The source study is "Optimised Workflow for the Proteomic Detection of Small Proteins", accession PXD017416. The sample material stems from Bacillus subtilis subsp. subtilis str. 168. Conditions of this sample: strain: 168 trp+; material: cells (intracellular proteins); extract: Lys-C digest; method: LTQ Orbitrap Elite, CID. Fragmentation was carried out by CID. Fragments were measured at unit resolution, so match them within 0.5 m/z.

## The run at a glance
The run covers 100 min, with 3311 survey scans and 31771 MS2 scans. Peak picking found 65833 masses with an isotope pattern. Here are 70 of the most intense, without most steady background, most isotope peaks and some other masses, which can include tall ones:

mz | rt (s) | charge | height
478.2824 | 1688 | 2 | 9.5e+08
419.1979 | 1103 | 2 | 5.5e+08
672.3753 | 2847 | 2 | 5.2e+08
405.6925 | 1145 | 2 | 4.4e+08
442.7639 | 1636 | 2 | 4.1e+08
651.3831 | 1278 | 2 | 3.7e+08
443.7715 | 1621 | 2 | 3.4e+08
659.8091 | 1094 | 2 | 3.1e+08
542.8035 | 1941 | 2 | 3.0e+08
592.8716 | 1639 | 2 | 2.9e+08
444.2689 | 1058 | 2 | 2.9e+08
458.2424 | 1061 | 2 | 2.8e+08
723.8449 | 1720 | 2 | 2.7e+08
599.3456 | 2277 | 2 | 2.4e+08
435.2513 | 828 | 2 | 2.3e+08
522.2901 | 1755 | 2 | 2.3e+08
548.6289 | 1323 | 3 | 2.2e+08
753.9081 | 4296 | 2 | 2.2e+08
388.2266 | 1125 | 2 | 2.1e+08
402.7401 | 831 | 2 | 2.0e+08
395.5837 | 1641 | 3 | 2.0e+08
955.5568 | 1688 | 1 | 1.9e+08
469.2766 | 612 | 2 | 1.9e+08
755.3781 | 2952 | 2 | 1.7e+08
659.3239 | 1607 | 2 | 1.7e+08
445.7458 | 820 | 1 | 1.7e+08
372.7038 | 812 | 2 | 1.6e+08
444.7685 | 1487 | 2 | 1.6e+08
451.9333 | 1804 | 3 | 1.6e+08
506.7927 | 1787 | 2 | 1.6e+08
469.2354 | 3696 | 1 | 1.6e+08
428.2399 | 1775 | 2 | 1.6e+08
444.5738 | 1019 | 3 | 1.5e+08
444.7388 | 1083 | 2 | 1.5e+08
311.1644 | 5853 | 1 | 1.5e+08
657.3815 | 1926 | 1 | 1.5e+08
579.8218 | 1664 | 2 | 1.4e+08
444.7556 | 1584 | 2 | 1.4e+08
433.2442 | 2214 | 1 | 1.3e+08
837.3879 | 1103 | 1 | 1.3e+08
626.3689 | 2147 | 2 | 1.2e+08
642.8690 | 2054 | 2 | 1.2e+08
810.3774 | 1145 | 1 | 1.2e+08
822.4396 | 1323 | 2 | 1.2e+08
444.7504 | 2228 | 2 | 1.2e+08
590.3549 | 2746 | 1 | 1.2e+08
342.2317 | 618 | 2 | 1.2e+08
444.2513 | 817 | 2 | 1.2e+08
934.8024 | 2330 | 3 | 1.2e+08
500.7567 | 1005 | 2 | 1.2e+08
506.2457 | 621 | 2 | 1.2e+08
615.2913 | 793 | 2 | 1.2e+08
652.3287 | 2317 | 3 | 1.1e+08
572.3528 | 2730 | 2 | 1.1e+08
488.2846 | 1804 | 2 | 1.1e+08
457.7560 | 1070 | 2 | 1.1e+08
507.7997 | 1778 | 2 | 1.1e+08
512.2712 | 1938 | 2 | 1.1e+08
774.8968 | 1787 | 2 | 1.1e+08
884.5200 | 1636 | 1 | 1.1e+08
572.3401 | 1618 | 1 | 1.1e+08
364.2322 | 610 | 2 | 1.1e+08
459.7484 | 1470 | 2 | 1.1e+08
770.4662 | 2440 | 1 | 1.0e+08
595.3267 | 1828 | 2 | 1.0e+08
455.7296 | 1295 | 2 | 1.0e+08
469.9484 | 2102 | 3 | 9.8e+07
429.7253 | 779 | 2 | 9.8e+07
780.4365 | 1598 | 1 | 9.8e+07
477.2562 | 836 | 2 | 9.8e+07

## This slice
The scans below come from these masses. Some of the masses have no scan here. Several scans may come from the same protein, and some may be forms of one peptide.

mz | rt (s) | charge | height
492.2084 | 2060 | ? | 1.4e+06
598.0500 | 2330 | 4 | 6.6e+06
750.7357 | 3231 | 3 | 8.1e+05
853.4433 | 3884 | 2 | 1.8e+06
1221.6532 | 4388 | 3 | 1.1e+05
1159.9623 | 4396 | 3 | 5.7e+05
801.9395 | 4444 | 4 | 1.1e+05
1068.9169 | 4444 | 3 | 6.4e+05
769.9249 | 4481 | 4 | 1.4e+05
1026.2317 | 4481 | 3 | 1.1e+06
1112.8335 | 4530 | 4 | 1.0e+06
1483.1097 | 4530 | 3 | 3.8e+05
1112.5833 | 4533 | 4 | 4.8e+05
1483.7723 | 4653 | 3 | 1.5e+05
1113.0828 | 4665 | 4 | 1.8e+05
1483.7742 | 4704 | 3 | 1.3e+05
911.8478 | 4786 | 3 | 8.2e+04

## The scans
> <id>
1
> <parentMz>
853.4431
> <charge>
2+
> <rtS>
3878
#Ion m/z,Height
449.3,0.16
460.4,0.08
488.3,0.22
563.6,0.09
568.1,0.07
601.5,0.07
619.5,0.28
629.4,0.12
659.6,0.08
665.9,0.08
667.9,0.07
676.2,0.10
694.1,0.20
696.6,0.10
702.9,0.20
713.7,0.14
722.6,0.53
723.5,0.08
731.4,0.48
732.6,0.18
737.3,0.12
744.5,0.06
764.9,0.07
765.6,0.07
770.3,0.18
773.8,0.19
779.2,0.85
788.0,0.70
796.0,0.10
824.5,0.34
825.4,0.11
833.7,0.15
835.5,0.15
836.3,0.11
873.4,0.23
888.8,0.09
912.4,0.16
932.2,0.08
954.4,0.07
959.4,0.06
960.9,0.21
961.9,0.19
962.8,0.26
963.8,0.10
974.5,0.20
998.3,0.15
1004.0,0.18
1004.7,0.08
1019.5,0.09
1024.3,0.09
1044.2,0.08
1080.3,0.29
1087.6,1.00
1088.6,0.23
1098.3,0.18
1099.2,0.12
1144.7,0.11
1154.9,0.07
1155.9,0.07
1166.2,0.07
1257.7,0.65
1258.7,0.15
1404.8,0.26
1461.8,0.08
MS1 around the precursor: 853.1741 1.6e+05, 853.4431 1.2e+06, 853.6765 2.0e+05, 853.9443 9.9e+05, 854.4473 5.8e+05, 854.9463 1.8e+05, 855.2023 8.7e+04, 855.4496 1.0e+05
Sequence: DRAEASNETIGLFGLL - very strong, 99%
What each peak is: {"449.3": "y4", "601.5": "y6-H2O", "619.5": "y6", "629.4": "b12^2", "702.9": "b13^2", "722.6": "b14-H2O^2", "731.4": "b14^2", "732.6": "y7", "744.5": "b7", "779.2": "b15-H2O^2", "788.0": "b15^2", "796.0": "y15^2", "833.7": "y8", "873.4": "b8", "974.5": "b9", "1087.6": "b10", "1088.6": "b10 isotope", "1144.7": "b11", "1257.7": "b12", "1258.7": "b12 isotope", "1404.8": "b13", "1461.8": "b14"}

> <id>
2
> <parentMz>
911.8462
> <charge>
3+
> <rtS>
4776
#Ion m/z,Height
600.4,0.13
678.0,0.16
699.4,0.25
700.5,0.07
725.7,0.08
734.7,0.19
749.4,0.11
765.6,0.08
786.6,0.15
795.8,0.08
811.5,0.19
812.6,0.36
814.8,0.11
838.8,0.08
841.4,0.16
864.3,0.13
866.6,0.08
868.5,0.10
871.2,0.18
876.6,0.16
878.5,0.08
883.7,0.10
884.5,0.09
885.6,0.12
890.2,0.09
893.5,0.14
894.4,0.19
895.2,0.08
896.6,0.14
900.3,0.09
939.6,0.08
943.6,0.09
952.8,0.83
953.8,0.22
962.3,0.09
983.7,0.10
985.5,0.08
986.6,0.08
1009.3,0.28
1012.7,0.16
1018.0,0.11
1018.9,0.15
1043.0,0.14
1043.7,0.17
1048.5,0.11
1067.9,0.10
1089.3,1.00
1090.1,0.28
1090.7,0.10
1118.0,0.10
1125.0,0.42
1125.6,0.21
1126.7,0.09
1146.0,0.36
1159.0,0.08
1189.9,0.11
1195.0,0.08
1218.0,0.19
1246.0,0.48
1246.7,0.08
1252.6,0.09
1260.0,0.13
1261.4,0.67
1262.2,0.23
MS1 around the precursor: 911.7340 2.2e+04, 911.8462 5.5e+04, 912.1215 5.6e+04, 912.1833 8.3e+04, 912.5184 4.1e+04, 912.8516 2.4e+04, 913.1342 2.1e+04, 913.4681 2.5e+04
Sequence: DLIDQLLKPEVQESLTVLVDQLPK - strong, 90%
What each peak is: {"600.4": "y5", "699.4": "y6", "700.5": "y6 isotope", "811.5": "b7", "812.6": "y7", "893.5": "y8-H2O", "939.6": "b8", "962.3": "y17^2", "1012.7": "y9", "1018.0": "b18^2", "1018.9": "y18^2", "1125.0": "b20^2", "1246.0": "b22^2", "1246.7": "b11-H2O"}

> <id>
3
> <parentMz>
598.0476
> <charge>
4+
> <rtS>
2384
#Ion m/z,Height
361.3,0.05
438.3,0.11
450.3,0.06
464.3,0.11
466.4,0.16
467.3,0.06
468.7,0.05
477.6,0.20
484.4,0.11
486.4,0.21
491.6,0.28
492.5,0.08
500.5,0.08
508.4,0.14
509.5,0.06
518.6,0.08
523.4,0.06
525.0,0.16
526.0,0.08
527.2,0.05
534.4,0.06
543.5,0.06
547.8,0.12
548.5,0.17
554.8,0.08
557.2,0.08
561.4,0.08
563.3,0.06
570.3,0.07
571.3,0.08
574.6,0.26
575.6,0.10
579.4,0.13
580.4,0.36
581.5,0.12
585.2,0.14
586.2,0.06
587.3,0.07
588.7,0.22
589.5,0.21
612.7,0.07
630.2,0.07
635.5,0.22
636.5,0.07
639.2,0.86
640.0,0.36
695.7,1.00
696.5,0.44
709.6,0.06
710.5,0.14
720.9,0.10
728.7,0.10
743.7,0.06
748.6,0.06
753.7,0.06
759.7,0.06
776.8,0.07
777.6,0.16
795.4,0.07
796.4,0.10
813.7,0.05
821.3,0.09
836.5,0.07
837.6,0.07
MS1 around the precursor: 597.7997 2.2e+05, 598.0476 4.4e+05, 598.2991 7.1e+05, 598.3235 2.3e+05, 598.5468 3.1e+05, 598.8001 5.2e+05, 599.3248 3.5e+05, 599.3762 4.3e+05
Sequence: LFRFANSYLEVMNERENQ(deam)K - very weak, 30%; alternatively LFRFANSYLEVMN(deam)ERENQK - very weak, 20%; alternatively LFRFANSYLEVMNEREN(deam)QK - very weak, 20%; alternatively LFRFANSYLEVMNERENQK isolated at M+1 - very weak, 5%
What each peak is for the first candidate: {"500.5": "b8^2", "547.8": "y13^3 or b9-H2O^2", "635.5": "b5", "636.5": "b5 isotope", "639.2": "y10^2", "695.7": "y11^2", "710.5": "y17^3", "777.6": "y12^2", "821.3": "y13^2", "836.5": "b7"}

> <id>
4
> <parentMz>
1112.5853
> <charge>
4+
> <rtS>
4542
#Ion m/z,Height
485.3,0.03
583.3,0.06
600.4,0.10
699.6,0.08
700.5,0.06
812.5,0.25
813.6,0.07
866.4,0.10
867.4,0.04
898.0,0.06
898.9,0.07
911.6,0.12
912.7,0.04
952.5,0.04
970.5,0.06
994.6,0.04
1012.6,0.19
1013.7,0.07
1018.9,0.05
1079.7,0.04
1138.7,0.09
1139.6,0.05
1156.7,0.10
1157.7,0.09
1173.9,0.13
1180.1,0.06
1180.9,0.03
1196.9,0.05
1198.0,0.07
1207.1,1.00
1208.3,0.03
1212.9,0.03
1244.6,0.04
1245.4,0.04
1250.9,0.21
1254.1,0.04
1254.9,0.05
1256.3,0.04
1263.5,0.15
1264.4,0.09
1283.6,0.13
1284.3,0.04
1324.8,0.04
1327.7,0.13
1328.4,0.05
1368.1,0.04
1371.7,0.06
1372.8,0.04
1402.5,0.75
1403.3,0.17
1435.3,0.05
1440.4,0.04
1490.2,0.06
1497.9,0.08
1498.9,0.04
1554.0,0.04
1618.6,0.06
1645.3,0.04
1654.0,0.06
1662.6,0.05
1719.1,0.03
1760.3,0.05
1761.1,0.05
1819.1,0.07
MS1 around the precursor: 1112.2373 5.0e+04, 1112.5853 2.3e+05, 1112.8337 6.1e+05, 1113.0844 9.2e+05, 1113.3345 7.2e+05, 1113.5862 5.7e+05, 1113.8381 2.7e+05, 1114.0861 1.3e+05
Against scan 2, the neutral mass is about 1713.80 Da heavier. Shared peaks include scan 2's y5, y6, y7 and y9.
Sequence: PETIDQTNASVSQSQQDLIDQLLKPEVQESLTVLVDQLPK - strong, 90%
What each peak is: {"485.3": "y4", "600.4": "y5", "699.6": "y6", "812.5": "y7", "813.6": "y7 isotope", "911.6": "y8", "912.7": "y8 isotope", "952.5": "b9-H2O", "970.5": "b9", "994.6": "y9-H2O", "1012.6": "y9", "1013.7": "y9 isotope", "1138.7": "b11-H2O or y20^2", "1156.7": "b11", "1157.7": "b11 isotope", "1196.9": "y21^2", "1207.1": "b22^2", "1212.9": "y11", "1263.5": "b23^2", "1324.8": "y12-NH3", "1327.7": "b24^2", "1371.7": "b13", "1372.8": "b13 isotope", "1440.4": "b26^2", "1554.0": "b28^2", "1618.6": "b29^2"}

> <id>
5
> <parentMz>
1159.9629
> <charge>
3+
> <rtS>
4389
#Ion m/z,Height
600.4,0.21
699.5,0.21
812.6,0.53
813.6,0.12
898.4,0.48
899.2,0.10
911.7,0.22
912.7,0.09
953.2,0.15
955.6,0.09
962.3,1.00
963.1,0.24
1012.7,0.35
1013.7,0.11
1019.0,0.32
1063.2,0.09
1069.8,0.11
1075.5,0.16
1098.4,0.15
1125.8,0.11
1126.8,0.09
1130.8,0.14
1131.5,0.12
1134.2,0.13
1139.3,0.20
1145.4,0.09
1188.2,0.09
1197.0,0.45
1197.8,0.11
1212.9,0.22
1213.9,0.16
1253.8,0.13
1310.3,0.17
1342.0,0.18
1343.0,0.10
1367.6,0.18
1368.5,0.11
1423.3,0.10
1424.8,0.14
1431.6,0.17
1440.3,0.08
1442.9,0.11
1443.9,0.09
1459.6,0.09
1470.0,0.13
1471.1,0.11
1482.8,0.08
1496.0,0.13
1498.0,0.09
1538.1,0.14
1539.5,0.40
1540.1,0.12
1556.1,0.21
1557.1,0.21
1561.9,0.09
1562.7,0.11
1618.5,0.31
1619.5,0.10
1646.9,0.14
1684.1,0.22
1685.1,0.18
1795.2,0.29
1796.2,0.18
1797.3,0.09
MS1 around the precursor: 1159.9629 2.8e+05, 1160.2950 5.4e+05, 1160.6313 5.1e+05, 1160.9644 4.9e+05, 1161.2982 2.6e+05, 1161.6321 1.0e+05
Compared with scan 2, this peptide measures about 744.35 Da heavier. The peaks in common include scan 2's y6, y7, y9, y17^2 and y18^2. Shifted by that mass: scan 2's b7 to 1556.1 (b14 here), b8 to 1684.1 (b15 here).
Sequence: SVSQSQQDLIDQLLKPEVQESLTVLVDQLPK - very strong, 99%
What each peak is: {"600.4": "y5 or b6-NH3", "699.5": "y6", "812.6": "y7", "813.6": "y7 isotope", "898.4": "y16^2", "911.7": "y8", "912.7": "y8 isotope", "953.2": "y17-H2O^2", "955.6": "b9-H2O or b17^2", "962.3": "y17^2", "1012.7": "y9", "1013.7": "y9 isotope", "1019.0": "y18^2", "1075.5": "y19^2", "1098.4": "y29^3", "1125.8": "y10", "1126.8": "y10 isotope", "1139.3": "y20^2", "1197.0": "y21^2", "1212.9": "y11", "1213.9": "y11 isotope", "1342.0": "y12", "1343.0": "y12 isotope", "1367.6": "y24^2", "1424.8": "b13-H2O", "1431.6": "y25^2", "1442.9": "b13", "1443.9": "b13 isotope", "1470.0": "y13", "1471.1": "y13 isotope", "1556.1": "b14", "1557.1": "b14 isotope", "1646.9": "y29^2", "1684.1": "b15", "1685.1": "b15 isotope", "1795.2": "y16", "1796.2": "y16 isotope"}

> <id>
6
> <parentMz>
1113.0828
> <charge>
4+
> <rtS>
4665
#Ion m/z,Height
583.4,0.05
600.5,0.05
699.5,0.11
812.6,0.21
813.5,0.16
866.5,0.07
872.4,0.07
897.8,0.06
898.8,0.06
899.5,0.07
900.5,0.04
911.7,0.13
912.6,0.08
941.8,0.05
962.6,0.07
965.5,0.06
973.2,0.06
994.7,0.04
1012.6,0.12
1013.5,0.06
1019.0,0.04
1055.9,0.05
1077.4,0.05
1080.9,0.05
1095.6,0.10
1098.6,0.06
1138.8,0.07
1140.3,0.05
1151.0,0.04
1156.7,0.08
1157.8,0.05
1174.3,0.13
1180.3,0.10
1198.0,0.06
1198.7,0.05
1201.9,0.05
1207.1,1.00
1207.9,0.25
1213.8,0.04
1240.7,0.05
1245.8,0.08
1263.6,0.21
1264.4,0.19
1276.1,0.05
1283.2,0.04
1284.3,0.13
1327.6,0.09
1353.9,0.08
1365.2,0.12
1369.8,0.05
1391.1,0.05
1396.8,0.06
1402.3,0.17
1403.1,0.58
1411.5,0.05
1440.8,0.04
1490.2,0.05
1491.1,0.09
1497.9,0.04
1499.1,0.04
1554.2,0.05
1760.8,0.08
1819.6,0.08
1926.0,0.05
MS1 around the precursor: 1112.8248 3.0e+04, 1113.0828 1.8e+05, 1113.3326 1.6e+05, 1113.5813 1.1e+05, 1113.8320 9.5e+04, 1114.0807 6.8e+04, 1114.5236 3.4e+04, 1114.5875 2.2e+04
Sequence: PETIDQTNASVSQSQQDLIDQ(deam)LLKPEVQESLTVLVDQLPK isolated at M+1 - weak, 45%; alternatively PETIDQTNASVSQSQQDLIDQ(deam)LLKPEVQ(deam)ESLTVLVDQLPK - very weak, 10%; alternatively PETIDQTNASVSQSQQDLIDQLLKPEVQ(deam)ESLTVLVDQLPK isolated at M+1 - very weak, 5%
What each peak is for the first candidate: {"583.4": "y5-NH3", "600.5": "y5", "699.5": "y6", "812.6": "y7", "899.5": "b8", "900.5": "b8 isotope", "911.7": "y8", "912.6": "y8 isotope", "994.7": "y9-H2O", "1012.6": "y9", "1013.5": "y9 isotope", "1156.7": "b11", "1157.8": "b11 isotope", "1207.1": "b22^2", "1263.6": "b23^2", "1327.6": "b24^2", "1760.8": "b32-H2O^2 or b32-NH3^2", "1926.0": "b18-NH3"}

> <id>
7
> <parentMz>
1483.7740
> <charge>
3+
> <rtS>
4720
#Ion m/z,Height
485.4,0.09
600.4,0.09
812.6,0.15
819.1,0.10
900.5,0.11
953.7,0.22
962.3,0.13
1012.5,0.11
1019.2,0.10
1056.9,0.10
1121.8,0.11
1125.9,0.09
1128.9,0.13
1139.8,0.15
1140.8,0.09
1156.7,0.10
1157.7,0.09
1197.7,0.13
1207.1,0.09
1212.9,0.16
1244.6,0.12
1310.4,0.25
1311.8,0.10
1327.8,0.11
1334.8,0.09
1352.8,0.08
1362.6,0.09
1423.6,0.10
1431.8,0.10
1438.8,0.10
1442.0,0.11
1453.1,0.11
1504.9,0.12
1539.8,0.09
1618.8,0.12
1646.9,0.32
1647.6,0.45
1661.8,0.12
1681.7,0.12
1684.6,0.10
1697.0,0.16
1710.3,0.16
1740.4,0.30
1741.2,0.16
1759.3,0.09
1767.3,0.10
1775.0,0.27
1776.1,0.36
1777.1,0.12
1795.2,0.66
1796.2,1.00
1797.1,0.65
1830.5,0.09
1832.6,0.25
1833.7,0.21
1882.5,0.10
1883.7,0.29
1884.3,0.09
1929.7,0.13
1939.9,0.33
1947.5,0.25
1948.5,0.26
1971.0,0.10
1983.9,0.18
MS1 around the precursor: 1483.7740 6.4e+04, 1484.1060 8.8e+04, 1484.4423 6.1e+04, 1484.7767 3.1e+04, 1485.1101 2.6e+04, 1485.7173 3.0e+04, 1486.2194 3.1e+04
Sequence: PETIDQTNASVSQSQ(deam)QDLIDQLLKPEVQ(deam)ESLTVLVDQLPK - very weak, 35%; alternatively PETIDQTNASVSQSQQ(deam)DLIDQLLKPEVQ(deam)ESLTVLVDQLPK - very weak, 10%; alternatively PETIDQTNASVSQSQ(deam)QDLIDQ(deam)LLKPEVQESLTVLVDQLPK - very weak, 10%; alternatively PETIDQTNASVSQ(deam)SQQDLIDQLLKPEVQ(deam)ESLTVLVDQLPK - very weak, 10%
What each peak is for the first candidate: {"485.4": "y4", "600.4": "y5", "812.6": "y7", "1019.2": "y18^2", "1125.9": "y10", "1139.8": "y20^2 or b11-NH3", "1156.7": "b11", "1157.7": "b11 isotope", "1197.7": "y21^2", "1207.1": "b22^2", "1212.9": "y11", "1310.4": "y23^2", "1327.8": "b24^2", "1431.8": "y25^2 or b26-H2O^2", "1539.8": "y27^2", "1647.6": "y29^2", "1697.0": "y30^2", "1740.4": "y31^2", "1767.3": "y32-H2O^2", "1776.1": "y32^2", "1796.2": "y16", "1797.1": "y16 isotope", "1883.7": "y34^2", "1947.5": "y35^2"}

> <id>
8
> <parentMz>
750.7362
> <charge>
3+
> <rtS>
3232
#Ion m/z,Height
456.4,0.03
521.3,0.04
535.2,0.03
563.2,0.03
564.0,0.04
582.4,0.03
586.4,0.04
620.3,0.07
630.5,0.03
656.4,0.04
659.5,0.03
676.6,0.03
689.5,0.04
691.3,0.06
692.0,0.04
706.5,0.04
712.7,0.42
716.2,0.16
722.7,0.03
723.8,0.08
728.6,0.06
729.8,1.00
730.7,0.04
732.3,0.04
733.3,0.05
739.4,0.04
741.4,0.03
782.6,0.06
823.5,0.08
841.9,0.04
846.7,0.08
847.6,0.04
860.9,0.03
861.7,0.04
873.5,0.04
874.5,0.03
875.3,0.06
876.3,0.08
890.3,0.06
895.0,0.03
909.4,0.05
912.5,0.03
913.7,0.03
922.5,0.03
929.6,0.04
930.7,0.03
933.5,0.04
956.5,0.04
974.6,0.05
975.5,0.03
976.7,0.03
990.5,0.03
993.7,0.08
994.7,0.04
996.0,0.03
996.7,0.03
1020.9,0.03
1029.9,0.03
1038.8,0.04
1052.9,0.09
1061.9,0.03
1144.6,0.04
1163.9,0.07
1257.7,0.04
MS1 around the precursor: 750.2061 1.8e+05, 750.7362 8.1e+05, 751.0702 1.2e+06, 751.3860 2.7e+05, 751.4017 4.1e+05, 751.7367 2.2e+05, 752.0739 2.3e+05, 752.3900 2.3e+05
Relative to scan 1, the neutral mass is about 544.32 Da heavier. Recurring here: that scan's b8, b9, b11 and b12. Shifted by that mass: that scan's y4 to 993.7 (y8 here), y6 to 1163.9 (y10 here).
Sequence: DRAEASNETIGLFGLLRM(ox)LK - very strong, 99%
What each peak is: {"659.5": "y5-NH3", "676.6": "y5", "712.7": "y19^3", "846.7": "y7", "847.6": "y7 isotope", "873.5": "b8", "956.5": "b9-H2O", "974.6": "b9", "975.5": "b9 isotope", "976.7": "y8-NH3", "993.7": "y8", "994.7": "y8 isotope", "1052.9": "b19^2", "1144.6": "b11", "1163.9": "y10", "1257.7": "b12"}

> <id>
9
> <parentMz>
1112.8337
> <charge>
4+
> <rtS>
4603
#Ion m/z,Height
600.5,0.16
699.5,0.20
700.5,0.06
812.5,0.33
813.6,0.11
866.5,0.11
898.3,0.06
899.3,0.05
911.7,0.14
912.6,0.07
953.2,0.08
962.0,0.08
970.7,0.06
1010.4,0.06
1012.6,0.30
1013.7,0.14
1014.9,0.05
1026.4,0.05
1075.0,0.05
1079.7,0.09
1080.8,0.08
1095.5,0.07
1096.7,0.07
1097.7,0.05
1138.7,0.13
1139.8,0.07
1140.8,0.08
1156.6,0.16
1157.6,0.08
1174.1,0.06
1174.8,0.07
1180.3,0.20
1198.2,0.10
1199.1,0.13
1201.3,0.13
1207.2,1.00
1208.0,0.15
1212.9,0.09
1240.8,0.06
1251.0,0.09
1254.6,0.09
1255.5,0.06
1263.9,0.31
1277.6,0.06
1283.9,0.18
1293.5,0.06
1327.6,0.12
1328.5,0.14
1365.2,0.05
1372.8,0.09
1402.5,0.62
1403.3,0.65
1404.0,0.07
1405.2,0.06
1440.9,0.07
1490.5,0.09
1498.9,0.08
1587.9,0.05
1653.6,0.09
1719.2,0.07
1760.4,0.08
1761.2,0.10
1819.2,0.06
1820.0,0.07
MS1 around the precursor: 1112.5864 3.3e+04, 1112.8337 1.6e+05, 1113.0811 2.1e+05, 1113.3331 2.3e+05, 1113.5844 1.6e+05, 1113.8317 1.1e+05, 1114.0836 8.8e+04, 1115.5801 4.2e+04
Sequence: PETIDQTNASVSQSQQDLIDQLLKPEVQESLTVLVDQLPK isolated at M+1 - very weak, 35%; alternatively PETIDQTNASVSQSQQDLIDQ(deam)LLKPEVQESLTVLVDQLPK - very weak, 15%; alternatively PETIDQTNASVSQ(deam)SQQDLIDQLLKPEVQESLTVLVDQLPK - very weak, 15%; alternatively PETIDQTNASVSQSQ(deam)QDLIDQLLKPEVQESLTVLVDQLPK - very weak, 10%
What each peak is for the first candidate: {"600.5": "y5", "699.5": "y6", "700.5": "y6 isotope", "812.5": "y7", "813.6": "y7 isotope", "898.3": "y16^2", "911.7": "y8", "912.6": "y8 isotope", "970.7": "b9", "1012.6": "y9", "1013.7": "y9 isotope", "1026.4": "y27^3", "1156.6": "b11", "1157.6": "b11 isotope", "1212.9": "y11", "1327.6": "b24^2"}

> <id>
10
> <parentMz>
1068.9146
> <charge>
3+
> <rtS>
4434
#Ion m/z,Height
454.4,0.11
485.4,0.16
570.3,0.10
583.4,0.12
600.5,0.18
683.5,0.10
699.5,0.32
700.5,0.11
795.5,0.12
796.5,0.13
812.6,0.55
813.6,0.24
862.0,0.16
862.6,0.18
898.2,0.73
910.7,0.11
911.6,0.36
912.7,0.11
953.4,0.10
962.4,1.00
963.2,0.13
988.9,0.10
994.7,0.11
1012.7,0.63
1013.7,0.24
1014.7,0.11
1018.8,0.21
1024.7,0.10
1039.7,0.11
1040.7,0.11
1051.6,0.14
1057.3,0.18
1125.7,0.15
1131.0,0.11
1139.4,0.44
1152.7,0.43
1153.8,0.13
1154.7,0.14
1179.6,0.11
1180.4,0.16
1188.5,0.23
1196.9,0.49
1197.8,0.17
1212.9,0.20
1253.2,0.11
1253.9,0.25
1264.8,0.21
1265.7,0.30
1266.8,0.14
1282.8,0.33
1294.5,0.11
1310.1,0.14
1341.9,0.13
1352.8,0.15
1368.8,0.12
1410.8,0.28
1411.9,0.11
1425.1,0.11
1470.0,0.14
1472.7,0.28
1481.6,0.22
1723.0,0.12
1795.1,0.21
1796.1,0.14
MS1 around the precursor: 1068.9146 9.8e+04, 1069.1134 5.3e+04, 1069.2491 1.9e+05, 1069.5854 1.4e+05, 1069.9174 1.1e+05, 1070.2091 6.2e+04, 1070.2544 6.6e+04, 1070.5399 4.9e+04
Against scan 5, this peptide measures about 273.14 Da lighter. Recurring here: that scan's y12, y13, y16, y16^2, y17^2, y18^2, y20^2 and y21^2. Shifted by that mass: scan 5's b14 to 1282.8 (b11 here), b15 to 1410.8 (b12 here).
Sequence: QSQQDLIDQLLKPEVQESLTVLVDQLPK - very strong, 99%
What each peak is: {"454.4": "b4-H2O", "485.4": "y4", "570.3": "b5-NH3", "583.4": "y5-NH3", "600.5": "y5", "683.5": "b6-NH3", "699.5": "y6", "795.5": "b7-H2O or y7-NH3", "796.5": "b7-NH3", "812.6": "y7", "898.2": "y16^2", "911.6": "y8", "912.7": "y8 isotope", "953.4": "y17-H2O^2", "962.4": "y17^2", "994.7": "y9-H2O", "1012.7": "y9", "1013.7": "y9 isotope", "1018.8": "y18^2", "1040.7": "b18^2", "1125.7": "y10", "1139.4": "y20^2", "1152.7": "b10-NH3", "1153.8": "b10-NH3 isotope", "1196.9": "y21^2", "1212.9": "y11", "1253.2": "y22^2", "1264.8": "b11-H2O", "1265.7": "b11-NH3", "1266.8": "b11-NH3 isotope", "1282.8": "b11", "1294.5": "b23-H2O^2", "1310.1": "y23^2", "1341.9": "y12", "1410.8": "b12", "1411.9": "b12 isotope", "1425.1": "b25^2", "1470.0": "y13", "1481.6": "b26^2", "1795.1": "y16", "1796.1": "y16 isotope"}

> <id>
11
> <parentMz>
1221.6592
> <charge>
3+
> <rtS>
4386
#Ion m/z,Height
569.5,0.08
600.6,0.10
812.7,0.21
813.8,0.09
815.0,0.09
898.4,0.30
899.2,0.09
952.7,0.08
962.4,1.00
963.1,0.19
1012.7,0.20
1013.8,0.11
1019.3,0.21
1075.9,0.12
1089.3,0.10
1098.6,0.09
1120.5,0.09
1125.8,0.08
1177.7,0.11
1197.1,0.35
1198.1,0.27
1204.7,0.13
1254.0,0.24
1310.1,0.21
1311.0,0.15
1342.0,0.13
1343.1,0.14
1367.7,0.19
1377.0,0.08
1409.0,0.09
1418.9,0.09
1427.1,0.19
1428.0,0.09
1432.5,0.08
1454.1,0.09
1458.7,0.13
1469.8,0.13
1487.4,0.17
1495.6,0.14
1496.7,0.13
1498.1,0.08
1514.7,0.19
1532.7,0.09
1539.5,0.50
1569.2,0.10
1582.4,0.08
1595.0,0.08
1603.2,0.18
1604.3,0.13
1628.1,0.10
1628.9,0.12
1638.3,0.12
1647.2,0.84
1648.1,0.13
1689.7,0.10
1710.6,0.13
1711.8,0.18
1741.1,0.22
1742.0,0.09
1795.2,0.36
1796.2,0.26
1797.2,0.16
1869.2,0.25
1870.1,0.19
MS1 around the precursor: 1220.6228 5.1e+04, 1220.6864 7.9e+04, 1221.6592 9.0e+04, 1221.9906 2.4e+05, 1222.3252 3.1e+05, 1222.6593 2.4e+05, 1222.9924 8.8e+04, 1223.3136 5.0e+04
Compared with scan 5, this peptide measures about 185.09 Da heavier. Recurring here: scan 5's y9, y10, y12, y13, y16, y16^2, y17^2 and y21^2. Moved by the same mass: scan 5's b13 to 1628.1 (b15 here), b14 to 1741.1 (b16 here), b15 to 1869.2 (b17 here).
Sequence: NASVSQSQQDLIDQLLKPEVQESLTVLVDQLPK - very strong, 99%
What each peak is: {"569.5": "b6-H2O", "600.6": "y5", "812.7": "y7", "813.8": "y7 isotope", "898.4": "y16^2", "962.4": "y17^2", "1012.7": "y9", "1013.8": "y9 isotope", "1125.8": "y10", "1197.1": "y21^2", "1310.1": "y23^2", "1342.0": "y12", "1367.7": "y24^2 or b25-H2O^2", "1377.0": "b25^2", "1469.8": "y13", "1495.6": "y26^2", "1514.7": "b14", "1532.7": "b28^2", "1569.2": "y14", "1603.2": "y28^2", "1628.1": "b15", "1628.9": "b15 isotope", "1710.6": "b31^2", "1741.1": "b16", "1742.0": "b16 isotope", "1795.2": "y16", "1796.2": "y16 isotope", "1869.2": "b17", "1870.1": "b17 isotope"}

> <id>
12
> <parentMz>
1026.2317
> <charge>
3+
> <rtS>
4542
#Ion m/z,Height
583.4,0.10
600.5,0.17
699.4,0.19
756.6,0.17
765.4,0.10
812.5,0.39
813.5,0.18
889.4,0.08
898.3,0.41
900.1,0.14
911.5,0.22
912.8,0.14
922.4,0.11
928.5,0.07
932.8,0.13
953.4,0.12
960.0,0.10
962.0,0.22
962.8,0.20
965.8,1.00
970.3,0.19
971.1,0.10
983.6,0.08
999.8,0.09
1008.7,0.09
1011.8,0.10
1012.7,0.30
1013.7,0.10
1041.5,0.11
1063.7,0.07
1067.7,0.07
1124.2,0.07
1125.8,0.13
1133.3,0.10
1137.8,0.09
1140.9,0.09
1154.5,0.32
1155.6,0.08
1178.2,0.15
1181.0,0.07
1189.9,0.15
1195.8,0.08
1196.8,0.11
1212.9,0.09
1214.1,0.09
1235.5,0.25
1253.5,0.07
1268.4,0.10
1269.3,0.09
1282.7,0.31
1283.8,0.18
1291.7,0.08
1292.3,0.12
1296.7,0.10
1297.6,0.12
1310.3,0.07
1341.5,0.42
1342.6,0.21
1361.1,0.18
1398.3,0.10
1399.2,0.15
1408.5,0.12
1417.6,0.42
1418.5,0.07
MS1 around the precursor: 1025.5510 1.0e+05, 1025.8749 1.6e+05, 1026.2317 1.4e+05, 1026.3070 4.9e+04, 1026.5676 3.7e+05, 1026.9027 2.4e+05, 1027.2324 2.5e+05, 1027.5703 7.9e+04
Against scan 10, this peptide measures about 128.05 Da lighter. Recurring here: that scan's y9, y10, y11, y12, y16^2, y17^2, y21^2 and y22^2. Shifted by that mass, divided by the ion's charge: that scan's b11 to 1154.5 (b10 here), b12 to 1282.7 (b11 here), b25^2 to 1361.1 (b24^2 here), b26^2 to 1417.6 (b25^2 here).
Sequence: SQQDLIDQLLKPEVQESLTVLVDQLPK - very strong, 99%
What each peak is: {"583.4": "y5-NH3", "699.4": "y6", "812.5": "y7", "813.5": "y7 isotope", "898.3": "y16^2", "911.5": "y8", "928.5": "b8", "962.0": "y17^2", "1012.7": "y9", "1013.7": "y9 isotope", "1041.5": "b9", "1124.2": "b20-H2O^2", "1125.8": "y10", "1133.3": "b20^2", "1154.5": "b10", "1155.6": "b10 isotope", "1189.9": "b21^2", "1195.8": "y11-NH3", "1196.8": "y21^2", "1212.9": "y11", "1253.5": "y22^2", "1282.7": "b11", "1283.8": "b11 isotope", "1296.7": "b23^2", "1341.5": "y12", "1342.6": "y12 isotope", "1361.1": "b24^2", "1408.5": "b25-H2O^2", "1417.6": "b25^2"}

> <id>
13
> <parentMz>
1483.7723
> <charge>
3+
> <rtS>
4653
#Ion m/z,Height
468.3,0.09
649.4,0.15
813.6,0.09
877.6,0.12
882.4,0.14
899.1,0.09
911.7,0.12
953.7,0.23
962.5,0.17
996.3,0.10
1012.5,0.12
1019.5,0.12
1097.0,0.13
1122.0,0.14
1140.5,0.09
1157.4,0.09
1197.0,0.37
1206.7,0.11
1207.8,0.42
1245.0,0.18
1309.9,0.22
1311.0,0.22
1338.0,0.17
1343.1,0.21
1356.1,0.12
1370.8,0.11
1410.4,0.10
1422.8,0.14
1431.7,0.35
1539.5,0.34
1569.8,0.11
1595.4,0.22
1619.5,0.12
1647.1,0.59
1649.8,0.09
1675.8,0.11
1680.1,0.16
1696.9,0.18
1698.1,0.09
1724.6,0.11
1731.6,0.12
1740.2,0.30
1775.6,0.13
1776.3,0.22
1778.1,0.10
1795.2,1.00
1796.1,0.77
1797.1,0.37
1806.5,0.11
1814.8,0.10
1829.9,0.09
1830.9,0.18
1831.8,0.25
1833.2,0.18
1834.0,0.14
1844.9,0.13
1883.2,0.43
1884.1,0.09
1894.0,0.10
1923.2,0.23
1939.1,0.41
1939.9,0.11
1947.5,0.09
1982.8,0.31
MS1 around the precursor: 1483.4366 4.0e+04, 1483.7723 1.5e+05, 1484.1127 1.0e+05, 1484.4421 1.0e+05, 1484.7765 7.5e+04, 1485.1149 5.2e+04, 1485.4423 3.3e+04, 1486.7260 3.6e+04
Sequence: PETIDQTN(deam)ASVSQSQQDLIDQLLKPEVQ(deam)ESLTVLVDQLPK - very weak, 35%; alternatively PETIDQTNASVSQ(deam)SQQDLIDQLLKPEVQ(deam)ESLTVLVDQLPK - very weak, 10%; alternatively PETIDQTNASVSQSQ(deam)QDLIDQLLKPEVQ(deam)ESLTVLVDQLPK - very weak, 10%; alternatively PETIDQTN(deam)ASVSQSQQ(deam)DLIDQLLKPEVQESLTVLVDQLPK - very weak, 10%
What each peak is for the first candidate: {"468.3": "y4-NH3", "882.4": "b8-H2O", "911.7": "y8", "1012.5": "y9", "1157.4": "b11", "1197.0": "y21^2", "1245.0": "y22-H2O^2 or b12", "1539.5": "y27^2", "1569.8": "y14 or b15-H2O", "1619.5": "b29^2", "1647.1": "y29^2", "1696.9": "y30^2", "1740.2": "y31^2", "1775.6": "y32^2", "1778.1": "y16-H2O", "1830.9": "b17", "1831.8": "b17 isotope", "1833.2": "y33^2", "1883.2": "y34^2", "1947.5": "y35^2", "1982.8": "b36^2"}

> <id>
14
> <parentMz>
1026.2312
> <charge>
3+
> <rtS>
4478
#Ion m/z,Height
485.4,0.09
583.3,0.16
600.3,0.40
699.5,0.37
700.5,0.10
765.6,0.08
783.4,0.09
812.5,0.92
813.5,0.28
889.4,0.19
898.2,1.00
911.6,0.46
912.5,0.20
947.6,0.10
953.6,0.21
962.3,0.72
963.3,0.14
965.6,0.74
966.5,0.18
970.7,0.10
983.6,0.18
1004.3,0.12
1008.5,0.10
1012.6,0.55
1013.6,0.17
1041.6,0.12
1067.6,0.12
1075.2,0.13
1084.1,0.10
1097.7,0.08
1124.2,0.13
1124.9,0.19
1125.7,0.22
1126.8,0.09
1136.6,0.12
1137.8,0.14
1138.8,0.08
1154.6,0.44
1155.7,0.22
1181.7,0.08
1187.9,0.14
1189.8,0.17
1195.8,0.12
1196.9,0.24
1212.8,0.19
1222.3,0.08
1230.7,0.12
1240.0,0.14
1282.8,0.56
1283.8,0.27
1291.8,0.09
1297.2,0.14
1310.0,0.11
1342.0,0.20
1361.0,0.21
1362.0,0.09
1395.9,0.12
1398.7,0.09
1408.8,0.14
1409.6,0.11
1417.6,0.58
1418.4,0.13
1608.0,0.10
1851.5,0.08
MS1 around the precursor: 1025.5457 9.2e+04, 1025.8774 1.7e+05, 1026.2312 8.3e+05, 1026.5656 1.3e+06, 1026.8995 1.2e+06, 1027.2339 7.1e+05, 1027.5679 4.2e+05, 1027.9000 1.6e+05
The same precursor as scan 12. The peaks in common include that scan's y7, y8, y9, y10, y11, y16^2, y17^2 and y21^2.
Sequence: SQQDLIDQLLKPEVQESLTVLVDQLPK - very strong, 99%
What each peak is: {"485.4": "y4", "583.3": "y5-NH3", "600.3": "y5", "699.5": "y6", "700.5": "y6 isotope", "783.4": "b7-NH3", "812.5": "y7", "813.5": "y7 isotope", "898.2": "y16^2", "911.6": "y8", "912.5": "y8 isotope", "962.3": "y17^2", "1012.6": "y9", "1013.6": "y9 isotope", "1041.6": "b9", "1084.1": "b19^2", "1124.2": "b20-H2O^2", "1125.7": "y10", "1126.8": "y10 isotope", "1136.6": "b10-H2O", "1154.6": "b10", "1155.7": "b10 isotope", "1189.8": "b21^2", "1195.8": "y11-NH3", "1196.9": "y21^2", "1212.8": "y11", "1282.8": "b11", "1283.8": "b11 isotope", "1297.2": "b23^2", "1310.0": "y23^2", "1361.0": "b24^2", "1417.6": "b25^2", "1608.0": "b14"}

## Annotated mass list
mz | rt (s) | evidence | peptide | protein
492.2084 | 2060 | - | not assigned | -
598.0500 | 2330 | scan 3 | LFRFANSYLEVMNERENQ(deam)K (only a guess) | yjlC, if the peptide is right
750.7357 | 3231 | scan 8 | DRAEASNETIGLFGLLRM(ox)LK | yjlC
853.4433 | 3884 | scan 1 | DRAEASNETIGLFGLL | yjlC
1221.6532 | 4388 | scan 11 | NASVSQSQQDLIDQLLKPEVQESLTVLVDQLPK | yjlC
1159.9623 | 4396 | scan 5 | SVSQSQQDLIDQLLKPEVQESLTVLVDQLPK | yjlC
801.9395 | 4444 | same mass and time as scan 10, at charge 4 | QSQQDLIDQLLKPEVQESLTVLVDQLPK | yjlC
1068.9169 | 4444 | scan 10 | QSQQDLIDQLLKPEVQESLTVLVDQLPK | yjlC
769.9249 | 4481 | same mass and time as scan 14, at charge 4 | SQQDLIDQLLKPEVQESLTVLVDQLPK | yjlC
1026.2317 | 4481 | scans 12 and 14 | SQQDLIDQLLKPEVQESLTVLVDQLPK | yjlC
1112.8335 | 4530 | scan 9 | PETIDQTNASVSQSQQDLIDQLLKPEVQESLTVLVDQLPK isolated at M+1 (only a guess) | yjlC, if the peptide is right
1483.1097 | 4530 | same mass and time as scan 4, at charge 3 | PETIDQTNASVSQSQQDLIDQLLKPEVQESLTVLVDQLPK | yjlC
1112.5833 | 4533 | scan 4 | PETIDQTNASVSQSQQDLIDQLLKPEVQESLTVLVDQLPK | yjlC
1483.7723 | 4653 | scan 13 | PETIDQTN(deam)ASVSQSQQDLIDQLLKPEVQ(deam)ESLTVLVDQLPK (only a guess) | yjlC, if the peptide is right
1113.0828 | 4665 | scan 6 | PETIDQTNASVSQSQQDLIDQ(deam)LLKPEVQESLTVLVDQLPK isolated at M+1 (only a guess) | yjlC, if the peptide is right
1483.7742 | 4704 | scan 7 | PETIDQTNASVSQSQ(deam)QDLIDQLLKPEVQ(deam)ESLTVLVDQLPK (only a guess) | yjlC, if the peptide is right
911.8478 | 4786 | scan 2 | DLIDQLLKPEVQESLTVLVDQLPK | yjlC

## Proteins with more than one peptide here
- Scans 1, 2, 4, 5, 8, 10, 11, 12 and 14: 8 peptides of Uncharacterized protein YjlC (yjlC, O34633). These scans cover residues 2-41 and 96-115 of its 140 residues. Scans 3, 6, 7, 9 and 13 may belong here too.